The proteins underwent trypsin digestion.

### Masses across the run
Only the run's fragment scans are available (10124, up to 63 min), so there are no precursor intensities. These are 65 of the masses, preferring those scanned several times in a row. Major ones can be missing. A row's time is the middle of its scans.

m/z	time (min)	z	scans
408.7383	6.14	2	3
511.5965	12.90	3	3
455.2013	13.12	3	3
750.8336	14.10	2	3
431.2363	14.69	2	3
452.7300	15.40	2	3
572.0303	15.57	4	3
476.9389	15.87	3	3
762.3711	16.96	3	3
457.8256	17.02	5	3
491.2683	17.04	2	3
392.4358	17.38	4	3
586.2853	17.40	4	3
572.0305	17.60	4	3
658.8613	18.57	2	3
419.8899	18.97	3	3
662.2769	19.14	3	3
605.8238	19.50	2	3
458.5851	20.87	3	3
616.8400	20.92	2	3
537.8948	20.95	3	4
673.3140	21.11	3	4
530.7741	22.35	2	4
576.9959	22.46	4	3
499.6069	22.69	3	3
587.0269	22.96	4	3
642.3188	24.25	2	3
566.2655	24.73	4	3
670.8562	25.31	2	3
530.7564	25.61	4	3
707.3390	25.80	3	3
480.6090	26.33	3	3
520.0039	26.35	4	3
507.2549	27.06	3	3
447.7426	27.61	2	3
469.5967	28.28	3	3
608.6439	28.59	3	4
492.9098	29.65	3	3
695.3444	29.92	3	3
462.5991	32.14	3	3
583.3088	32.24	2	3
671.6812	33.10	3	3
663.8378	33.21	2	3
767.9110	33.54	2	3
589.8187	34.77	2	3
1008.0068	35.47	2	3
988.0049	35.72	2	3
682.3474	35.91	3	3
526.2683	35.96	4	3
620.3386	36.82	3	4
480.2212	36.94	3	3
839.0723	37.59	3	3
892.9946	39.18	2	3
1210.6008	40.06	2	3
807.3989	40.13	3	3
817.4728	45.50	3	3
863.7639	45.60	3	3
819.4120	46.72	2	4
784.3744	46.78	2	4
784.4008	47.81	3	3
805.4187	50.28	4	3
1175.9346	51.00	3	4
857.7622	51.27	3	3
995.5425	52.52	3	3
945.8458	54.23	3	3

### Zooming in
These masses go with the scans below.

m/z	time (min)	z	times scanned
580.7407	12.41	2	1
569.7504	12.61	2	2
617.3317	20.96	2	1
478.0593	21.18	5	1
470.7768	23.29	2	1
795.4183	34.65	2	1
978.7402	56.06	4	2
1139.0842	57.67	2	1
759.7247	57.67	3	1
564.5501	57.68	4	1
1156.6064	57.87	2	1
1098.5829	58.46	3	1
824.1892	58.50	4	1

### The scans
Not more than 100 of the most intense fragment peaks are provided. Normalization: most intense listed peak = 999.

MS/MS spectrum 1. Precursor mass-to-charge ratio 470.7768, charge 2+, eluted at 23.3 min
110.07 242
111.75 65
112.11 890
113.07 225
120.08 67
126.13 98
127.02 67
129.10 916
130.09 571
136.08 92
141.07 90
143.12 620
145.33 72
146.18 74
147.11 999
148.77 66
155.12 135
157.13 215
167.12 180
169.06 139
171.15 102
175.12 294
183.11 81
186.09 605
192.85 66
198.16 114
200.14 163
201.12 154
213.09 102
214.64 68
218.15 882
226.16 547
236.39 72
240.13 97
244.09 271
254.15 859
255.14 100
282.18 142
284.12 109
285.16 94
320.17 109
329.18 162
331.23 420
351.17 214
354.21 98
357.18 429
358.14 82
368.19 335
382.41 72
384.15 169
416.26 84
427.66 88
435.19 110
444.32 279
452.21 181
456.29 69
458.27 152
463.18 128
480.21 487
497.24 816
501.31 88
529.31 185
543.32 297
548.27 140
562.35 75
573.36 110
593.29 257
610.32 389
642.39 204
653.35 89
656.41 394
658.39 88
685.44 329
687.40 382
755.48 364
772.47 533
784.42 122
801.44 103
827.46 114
Identified fragments: 147.11 y1, 218.15 y2, 331.23 y3, 444.32 y4, 573.36 y5, 687.40 y6, 801.44 y7, 254.15 b2, 368.19 b3, 497.24 b4, 610.32 b5, 129.10 y1-H2O, 130.09 y1-NH3, 200.14 y2-H2O, 201.12 y2-NH3, 784.42 y7-NH3, 351.17 b3-NH3, 480.21 b4-NH3, 593.29 b5-NH3, 112.11 a1, 226.16 a2, 244.09 int NE, 357.18 int NEL, 358.14 int NNE
Interpretation: (+26.02)-LNNELLAK
Confidence: strong, 90%
Close rivals: nothing close

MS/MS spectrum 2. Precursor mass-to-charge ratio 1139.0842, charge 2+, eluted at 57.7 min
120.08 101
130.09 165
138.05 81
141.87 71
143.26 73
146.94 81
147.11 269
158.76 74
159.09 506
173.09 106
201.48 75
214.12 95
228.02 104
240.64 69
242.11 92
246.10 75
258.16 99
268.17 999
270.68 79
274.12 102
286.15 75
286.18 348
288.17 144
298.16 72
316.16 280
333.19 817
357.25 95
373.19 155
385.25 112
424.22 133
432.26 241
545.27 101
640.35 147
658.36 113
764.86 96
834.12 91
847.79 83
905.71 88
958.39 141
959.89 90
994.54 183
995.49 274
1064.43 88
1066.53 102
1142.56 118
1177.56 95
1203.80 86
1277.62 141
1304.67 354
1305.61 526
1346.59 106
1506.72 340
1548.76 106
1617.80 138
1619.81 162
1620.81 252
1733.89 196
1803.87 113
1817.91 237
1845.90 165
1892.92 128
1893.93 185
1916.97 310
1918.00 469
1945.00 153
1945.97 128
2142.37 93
Identified fragments: 147.11 y1, 333.19 y2, 432.26 y3, 1506.72 y13, 1619.81 y14, 1892.92 y16, 173.09 b2, 286.18 b3, 385.25 b4, 545.27 b5, 658.36 b6, 995.49 b9, 1142.56 b10, 1305.61 b11, 1845.90 b17, 130.09 y1-NH3, 316.16 y2-NH3, 268.17 b3-H2O, 640.35 b6-H2O, 357.25 a4, 1277.62 a11, 1817.91 a17, 242.11 int PGS, 258.16 int VW-CO, 274.12 int C(+57.02)L, 286.15 int VW, 373.19 int LVC(+57.02), 120.08 imm F, 159.09 imm W, 1620.81 y14 iso1, 1893.93 y16 iso1
Interpretation: ATLVC(+57.02)LISDFYPGSVTVVWK, carrying a sodium ion in place of a proton (+21.982 Da) at an undetermined site
Confidence: strong, 90%
Close rivals: nothing close

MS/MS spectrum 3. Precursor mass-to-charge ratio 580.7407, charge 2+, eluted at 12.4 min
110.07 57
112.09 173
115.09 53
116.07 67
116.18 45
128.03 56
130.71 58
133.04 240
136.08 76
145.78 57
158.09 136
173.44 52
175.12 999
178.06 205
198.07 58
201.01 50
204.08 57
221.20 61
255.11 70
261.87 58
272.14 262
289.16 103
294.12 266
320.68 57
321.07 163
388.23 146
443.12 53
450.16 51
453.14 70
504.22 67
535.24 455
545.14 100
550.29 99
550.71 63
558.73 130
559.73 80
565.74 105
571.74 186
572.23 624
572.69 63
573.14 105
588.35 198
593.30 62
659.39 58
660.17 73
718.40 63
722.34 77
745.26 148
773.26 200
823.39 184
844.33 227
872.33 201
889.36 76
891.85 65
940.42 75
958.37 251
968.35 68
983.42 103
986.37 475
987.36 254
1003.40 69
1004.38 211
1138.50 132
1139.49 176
Identified fragments: 175.12 y1, 289.16 y2, 388.23 y3, 588.35 y5, 321.07 b2, 573.14 b4, 660.17 b5, 773.26 b6, 872.33 b7, 986.37 b8, 158.09 y1-NH3, 272.14 y2-NH3, 722.34 y6-NH3, 823.39 y7-NH3, 983.42 y8-NH3, 968.35 b8-H2O, 133.04 a1, 545.14 a4, 745.26 a6, 844.33 a7, 958.37 a8, 571.74 prec-H2O++, 572.23 prec-NH3++, 112.09 imm R-NH3
Interpretation: C(+57.02)C(+57.02)TESLVNR plus a sodium ion in place of a proton (+21.982 Da), site not determined
Confidence: strong, 90%
Close rivals: nothing close

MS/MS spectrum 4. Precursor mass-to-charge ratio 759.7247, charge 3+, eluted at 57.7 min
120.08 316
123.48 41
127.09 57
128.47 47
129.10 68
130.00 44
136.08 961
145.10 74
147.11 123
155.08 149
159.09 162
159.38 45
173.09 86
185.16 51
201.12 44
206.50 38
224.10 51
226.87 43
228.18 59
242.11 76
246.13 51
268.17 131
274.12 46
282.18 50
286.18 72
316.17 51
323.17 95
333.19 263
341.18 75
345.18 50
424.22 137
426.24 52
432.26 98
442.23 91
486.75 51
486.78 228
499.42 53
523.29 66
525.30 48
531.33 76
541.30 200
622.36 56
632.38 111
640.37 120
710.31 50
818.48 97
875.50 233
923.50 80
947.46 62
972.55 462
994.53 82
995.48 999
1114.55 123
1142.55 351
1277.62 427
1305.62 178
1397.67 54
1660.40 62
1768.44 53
Same neutral mass as scan 2, at another charge and at about the same time. The peaks in common include that scan's b2, b3, b9, b10, b11, y1, y2 and y3.
Identified fragments: 147.11 y1, 333.19 y2, 432.26 y3, 531.33 y4, 632.38 y5, 818.48 y7, 875.50 y8, 972.55 y9, 486.78 y9++, 173.09 b2, 286.18 b3, 995.48 b9, 1142.55 b10, 1305.62 b11, 129.10 y1-H2O, 316.17 y2-NH3, 155.08 b2-H2O, 268.17 b3-H2O, 145.10 a2, 1114.55 a10, 1277.62 a11, 201.12 int IS, 224.10 int PGS-H2O, 242.11 int PGS, 246.13 int C(+57.02)L-CO, 274.12 int C(+57.02)L, 341.18 int PGSV, 345.18 int GSVT, 442.23 int PGSVT, 541.30 int PGSVTV, 120.08 imm F, 136.08 imm Y, 159.09 imm W
Interpretation: ATLVC(+57.02)LISDFYPGSVTVVWK with a sodium ion in place of a proton (+21.982 Da) (unlocalised)
Confidence: strong, 90%
Close rivals: nothing close

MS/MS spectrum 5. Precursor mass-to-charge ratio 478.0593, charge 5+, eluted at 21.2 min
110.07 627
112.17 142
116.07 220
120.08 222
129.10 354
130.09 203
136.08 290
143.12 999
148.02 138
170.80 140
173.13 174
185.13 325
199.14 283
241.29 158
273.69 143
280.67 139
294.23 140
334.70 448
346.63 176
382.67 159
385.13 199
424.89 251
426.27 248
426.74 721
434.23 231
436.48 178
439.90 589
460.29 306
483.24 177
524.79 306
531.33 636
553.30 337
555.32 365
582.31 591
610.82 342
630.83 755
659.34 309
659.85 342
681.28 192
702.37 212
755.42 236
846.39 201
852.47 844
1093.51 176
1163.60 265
Identified fragments: 460.29 y4, 531.33 y5, 334.70 y6++, 755.42 y7, 852.47 y8, 426.74 y8++, 426.27 b4, 555.32 b5, 385.13 int SC(+57.02)H, 110.07 imm H
Interpretation: KPVTEAQSC(+57.02)HLAIVPSHAVVSR
Confidence: strong, 90%
Close rivals: nothing close

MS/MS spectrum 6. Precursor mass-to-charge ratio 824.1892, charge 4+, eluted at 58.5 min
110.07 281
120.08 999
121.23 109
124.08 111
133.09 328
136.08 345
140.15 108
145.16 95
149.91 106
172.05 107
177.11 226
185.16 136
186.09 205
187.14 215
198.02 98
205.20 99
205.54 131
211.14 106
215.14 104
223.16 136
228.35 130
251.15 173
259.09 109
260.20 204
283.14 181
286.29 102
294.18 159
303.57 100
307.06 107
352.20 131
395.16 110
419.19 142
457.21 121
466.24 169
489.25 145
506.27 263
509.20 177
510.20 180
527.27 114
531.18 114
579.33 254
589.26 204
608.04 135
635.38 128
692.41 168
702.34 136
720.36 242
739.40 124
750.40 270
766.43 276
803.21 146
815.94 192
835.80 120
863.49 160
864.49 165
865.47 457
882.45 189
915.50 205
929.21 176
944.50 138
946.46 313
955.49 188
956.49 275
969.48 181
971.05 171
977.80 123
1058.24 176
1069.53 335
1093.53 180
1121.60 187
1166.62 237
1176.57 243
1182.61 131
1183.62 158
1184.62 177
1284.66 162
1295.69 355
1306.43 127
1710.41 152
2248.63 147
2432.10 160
Identified fragments: 260.20 y2, 635.38 y5, 750.40 y6, 863.49 y7, 1295.69 y11, 211.14 b2, 720.36 b7, 946.46 b9, 1093.53 b10, 702.34 b7-H2O, 1176.57 b11-H2O, 352.20 int TLH, 419.19 int PSSF, 466.24 int NTLH, 110.07 imm H, 120.08 imm F, 864.49 y7 iso1
Interpretation: IPSSFSTPEFTILNTLHIPSFTIDFVEIK
Confidence: strong, 90%
Close rivals: nothing close

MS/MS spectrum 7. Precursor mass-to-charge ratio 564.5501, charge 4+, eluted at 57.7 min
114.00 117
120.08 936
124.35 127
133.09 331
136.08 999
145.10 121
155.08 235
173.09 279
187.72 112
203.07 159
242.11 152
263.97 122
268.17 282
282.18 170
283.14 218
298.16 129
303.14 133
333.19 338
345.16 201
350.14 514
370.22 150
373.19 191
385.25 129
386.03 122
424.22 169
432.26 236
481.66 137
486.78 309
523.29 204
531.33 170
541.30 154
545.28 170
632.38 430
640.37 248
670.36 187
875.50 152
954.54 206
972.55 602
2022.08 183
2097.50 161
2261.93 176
Against scan 4, the neutral mass is about 21.98 Da lighter. Shared peaks include scan 4's b2, y2, y3, y4, y5, y8, y9 and y9++.
Identified fragments: 333.19 y2, 432.26 y3, 531.33 y4, 632.38 y5, 875.50 y8, 972.55 y9, 486.78 y9++, 173.09 b2, 385.25 b4, 545.28 b5, 954.54 y9-H2O, 155.08 b2-H2O, 268.17 b3-H2O, 145.10 a2, 203.07 int SD, 242.11 int PGS, 350.14 int SDF, 373.19 int LVC(+57.02), 541.30 int PGSVTV, 120.08 imm F, 136.08 imm Y
Interpretation: ATLVC(+57.02)LISDFYPGSVTVVWK
Confidence: strong, 90%
Close rivals: nothing close

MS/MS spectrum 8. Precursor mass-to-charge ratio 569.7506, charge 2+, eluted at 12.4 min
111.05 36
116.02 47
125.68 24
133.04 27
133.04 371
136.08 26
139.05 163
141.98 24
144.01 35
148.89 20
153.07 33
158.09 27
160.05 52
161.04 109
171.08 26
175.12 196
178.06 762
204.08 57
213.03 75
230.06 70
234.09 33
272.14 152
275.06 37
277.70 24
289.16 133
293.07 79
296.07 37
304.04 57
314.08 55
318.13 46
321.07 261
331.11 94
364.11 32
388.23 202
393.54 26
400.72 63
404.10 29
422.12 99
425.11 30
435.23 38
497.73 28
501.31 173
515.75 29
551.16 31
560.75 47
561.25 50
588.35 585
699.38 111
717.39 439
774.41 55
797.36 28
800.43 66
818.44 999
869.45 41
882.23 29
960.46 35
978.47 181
Against scan 3, this peptide measures about 21.98 Da lighter. The peaks in common include that scan's b2, y1, y2, y3 and y5. Shifted by that mass: that scan's b4 to 551.16.
Identified fragments: 175.12 y1, 289.16 y2, 388.23 y3, 501.31 y4, 588.35 y5, 717.39 y6, 818.44 y7, 978.47 y8, 321.07 b2, 422.12 b3, 551.16 b4, 158.09 y1-NH3, 272.14 y2-NH3, 699.38 y6-H2O, 800.43 y7-H2O, 400.72 y7-H2O++, 960.46 y8-H2O, 404.10 b3-H2O, 133.04 a1, 293.07 a2, 560.75 prec-H2O++, 318.13 int TES, 561.25 prec-H2O++ iso1
Interpretation: C(+57.02)C(+57.02)TESLVNR
Confidence: very strong, 99%
Close rivals: nothing close

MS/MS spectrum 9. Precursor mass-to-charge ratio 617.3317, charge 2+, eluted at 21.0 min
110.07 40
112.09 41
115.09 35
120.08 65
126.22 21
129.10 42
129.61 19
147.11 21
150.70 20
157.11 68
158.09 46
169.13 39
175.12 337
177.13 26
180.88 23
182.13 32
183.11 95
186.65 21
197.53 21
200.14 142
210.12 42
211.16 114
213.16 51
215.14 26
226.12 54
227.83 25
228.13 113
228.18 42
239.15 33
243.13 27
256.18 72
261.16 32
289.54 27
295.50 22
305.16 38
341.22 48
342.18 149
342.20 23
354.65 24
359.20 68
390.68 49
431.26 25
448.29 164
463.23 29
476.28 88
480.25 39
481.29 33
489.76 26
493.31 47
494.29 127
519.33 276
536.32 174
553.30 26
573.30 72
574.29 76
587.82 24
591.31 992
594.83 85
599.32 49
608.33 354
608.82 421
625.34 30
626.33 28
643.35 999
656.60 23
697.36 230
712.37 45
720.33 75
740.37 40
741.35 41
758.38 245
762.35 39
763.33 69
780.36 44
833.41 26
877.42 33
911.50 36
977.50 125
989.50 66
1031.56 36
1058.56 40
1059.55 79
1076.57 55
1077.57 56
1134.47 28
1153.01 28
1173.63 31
Identified fragments: 175.12 y1, 476.28 y4, 591.31 y5, 553.30 y9++, 643.35 b5, 758.38 b6, 1059.55 b9, 157.11 y1-H2O, 158.09 y1-NH3, 573.30 y5-H2O, 574.29 y5-NH3, 625.34 b5-H2O, 626.33 b5-NH3, 740.37 b6-H2O, 741.35 b6-NH3, 608.33 prec-H2O++, 608.82 prec-NH3++, 215.14 int LT, 112.09 imm R-NH3
Interpretation: QRKETDLTSR
Confidence: moderate, 70%
Close rivals: QKRETDLTSR [very weak, 5%]
The peaks leave doubt about the order of one residue pair.

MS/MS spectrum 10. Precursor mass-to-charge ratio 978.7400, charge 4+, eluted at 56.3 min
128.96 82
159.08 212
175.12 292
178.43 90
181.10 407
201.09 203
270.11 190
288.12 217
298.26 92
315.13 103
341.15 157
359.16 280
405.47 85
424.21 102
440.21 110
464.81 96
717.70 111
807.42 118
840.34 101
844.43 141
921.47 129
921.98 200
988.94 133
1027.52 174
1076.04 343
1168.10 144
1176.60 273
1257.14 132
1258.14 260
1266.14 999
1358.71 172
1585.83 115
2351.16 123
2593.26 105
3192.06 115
Identified fragments: -
Interpretation: no peptide assigned

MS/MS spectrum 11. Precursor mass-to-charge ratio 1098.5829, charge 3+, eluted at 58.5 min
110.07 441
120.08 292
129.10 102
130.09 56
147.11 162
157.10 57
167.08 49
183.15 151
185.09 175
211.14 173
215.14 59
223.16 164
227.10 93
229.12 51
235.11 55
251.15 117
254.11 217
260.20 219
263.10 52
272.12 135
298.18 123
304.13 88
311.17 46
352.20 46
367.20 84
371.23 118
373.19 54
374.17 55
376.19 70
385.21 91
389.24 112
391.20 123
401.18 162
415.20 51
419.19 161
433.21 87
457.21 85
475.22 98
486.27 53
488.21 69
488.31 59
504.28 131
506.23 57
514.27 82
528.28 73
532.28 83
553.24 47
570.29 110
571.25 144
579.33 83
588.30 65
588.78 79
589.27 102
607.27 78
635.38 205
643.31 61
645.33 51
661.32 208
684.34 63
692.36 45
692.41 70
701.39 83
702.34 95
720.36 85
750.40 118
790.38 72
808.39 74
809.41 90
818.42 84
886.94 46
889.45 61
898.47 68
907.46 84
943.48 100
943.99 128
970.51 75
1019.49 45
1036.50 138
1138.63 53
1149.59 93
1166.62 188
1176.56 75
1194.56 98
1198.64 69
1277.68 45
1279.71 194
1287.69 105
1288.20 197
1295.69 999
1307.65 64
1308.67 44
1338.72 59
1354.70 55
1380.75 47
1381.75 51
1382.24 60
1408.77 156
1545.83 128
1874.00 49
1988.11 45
The same neutral mass as scan 6, in a different charge state and at about the same time. Recurring here: scan 6's b2, b7, y2, y5, y6 and y11.
Identified fragments: 147.11 y1, 260.20 y2, 389.24 y3, 488.31 y4, 635.38 y5, 750.40 y6, 1198.64 y10, 1295.69 y11, 1408.77 y12, 1545.83 y13, 1874.00 y16, 1287.69 y22++, 211.14 b2, 298.18 b3, 385.21 b4, 532.28 b5, 720.36 b7, 1194.56 b11, 1307.65 b12, 943.48 b17++, 129.10 y1-H2O, 130.09 y1-NH3, 371.23 y3-H2O, 1277.68 y11-H2O, 367.20 b4-H2O, 514.27 b5-H2O, 702.34 b7-H2O, 1176.56 b11-H2O, 183.15 a2, 504.28 a5, 692.36 a7, 157.10 int PS-CO, 167.08 int PS-H2O, 185.09 int PS, 215.14 int TI, 223.16 int LH-CO, 227.10 int PE, 229.12 int ID, 235.11 int SF, 251.15 int LH, 254.11 int PSS-H2O, 263.10 int DF, 272.12 int PSS, 352.20 int TLH, 374.17 int PEF, 376.19 int IDF, 419.19 int PSSF, 433.21 int FSTP, 475.22 int TPEF, 506.23 int PSSFS, 588.30 int PEFTI, 607.27 int PSSFST, 661.32 int PSFTID, 701.39 int PEFTIL, 110.07 imm H, 120.08 imm F, 943.99 b17++ iso1, 1288.20 y22++ iso1
Interpretation: IPSSFSTPEFTILNTLHIPSFTIDFVEIK
Confidence: very strong, 99%
Close rivals: nothing close

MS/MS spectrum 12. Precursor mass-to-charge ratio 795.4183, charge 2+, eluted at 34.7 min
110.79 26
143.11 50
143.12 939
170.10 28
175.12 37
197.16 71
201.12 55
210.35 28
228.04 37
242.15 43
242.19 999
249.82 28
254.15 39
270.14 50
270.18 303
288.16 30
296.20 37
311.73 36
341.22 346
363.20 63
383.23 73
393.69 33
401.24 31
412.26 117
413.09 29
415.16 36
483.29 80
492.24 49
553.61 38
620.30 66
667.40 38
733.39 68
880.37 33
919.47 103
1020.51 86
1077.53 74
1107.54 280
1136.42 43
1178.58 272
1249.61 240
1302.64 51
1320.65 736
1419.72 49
Identified fragments: 175.12 y1, 363.20 y3, 492.24 y4, 620.30 y5, 733.39 y6, 919.47 y7, 1020.51 y8, 1107.54 y9, 1178.58 y10, 1249.61 y11, 1320.65 y12, 1419.72 y13, 270.18 b2, 341.22 b3, 412.26 b4, 483.29 b5, 1302.64 y12-H2O, 143.12 a1, 242.19 a2, 242.15 int LQ
Interpretation: (+57.02)-LVAAASTWLQETSR
Confidence: moderate, 80%
Close rivals: nothing close

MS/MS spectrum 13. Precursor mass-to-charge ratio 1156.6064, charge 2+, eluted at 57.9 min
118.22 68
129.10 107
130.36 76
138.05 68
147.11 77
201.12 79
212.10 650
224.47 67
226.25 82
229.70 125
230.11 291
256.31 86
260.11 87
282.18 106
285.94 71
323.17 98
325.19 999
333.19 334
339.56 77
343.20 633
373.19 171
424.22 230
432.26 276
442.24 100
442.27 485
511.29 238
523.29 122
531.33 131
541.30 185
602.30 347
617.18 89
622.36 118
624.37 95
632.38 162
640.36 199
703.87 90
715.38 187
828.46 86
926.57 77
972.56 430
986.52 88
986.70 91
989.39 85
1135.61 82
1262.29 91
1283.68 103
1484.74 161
Compared with scan 7, this peptide measures about 57.03 Da heavier. Recurring here: scan 7's y2, y3, y4, y5 and y9. Moved by the same mass: that scan's b2 to 230.11, b4 to 442.27, b5 to 602.30.
Identified fragments: 147.11 y1, 333.19 y2, 432.26 y3, 531.33 y4, 632.38 y5, 972.56 y9, 1135.61 y10, 1484.74 y13, 230.11 b2, 343.20 b3, 442.27 b4, 602.30 b5, 715.38 b6, 828.46 b7, 129.10 y1-H2O, 212.10 b2-H2O, 325.19 b3-H2O, 201.12 int IS, 260.11 int VC(+57.02), 373.19 int LVC(+57.02), 541.30 int PGSVTV
Interpretation: (+57.02)-ATLVC(+57.02)LISDFYPGSVTVVWK
Confidence: moderate, 75%
Close rivals: nothing close

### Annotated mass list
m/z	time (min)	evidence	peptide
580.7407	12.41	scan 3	C(+57.02)C(+57.02)TESLVNR and a sodium ion in place of a proton (+21.982 Da), position not fixed by the fragments
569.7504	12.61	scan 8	C(+57.02)C(+57.02)TESLVNR
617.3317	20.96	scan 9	QRKETDLTSR (uncertain)
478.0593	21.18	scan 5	KPVTEAQSC(+57.02)HLAIVPSHAVVSR
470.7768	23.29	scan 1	(+26.02)-LNNELLAK
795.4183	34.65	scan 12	(+57.02)-LVAAASTWLQETSR (uncertain)
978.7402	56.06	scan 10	unknown
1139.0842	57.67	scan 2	ATLVC(+57.02)LISDFYPGSVTVVWK and a sodium ion in place of a proton (+21.982 Da), position not fixed by the fragments
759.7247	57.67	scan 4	ATLVC(+57.02)LISDFYPGSVTVVWK + a sodium ion in place of a proton (+21.982 Da) (site open)
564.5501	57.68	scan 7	ATLVC(+57.02)LISDFYPGSVTVVWK
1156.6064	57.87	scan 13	(+57.02)-ATLVC(+57.02)LISDFYPGSVTVVWK (uncertain)
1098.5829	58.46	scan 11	IPSSFSTPEFTILNTLHIPSFTIDFVEIK
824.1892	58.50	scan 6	IPSSFSTPEFTILNTLHIPSFTIDFVEIK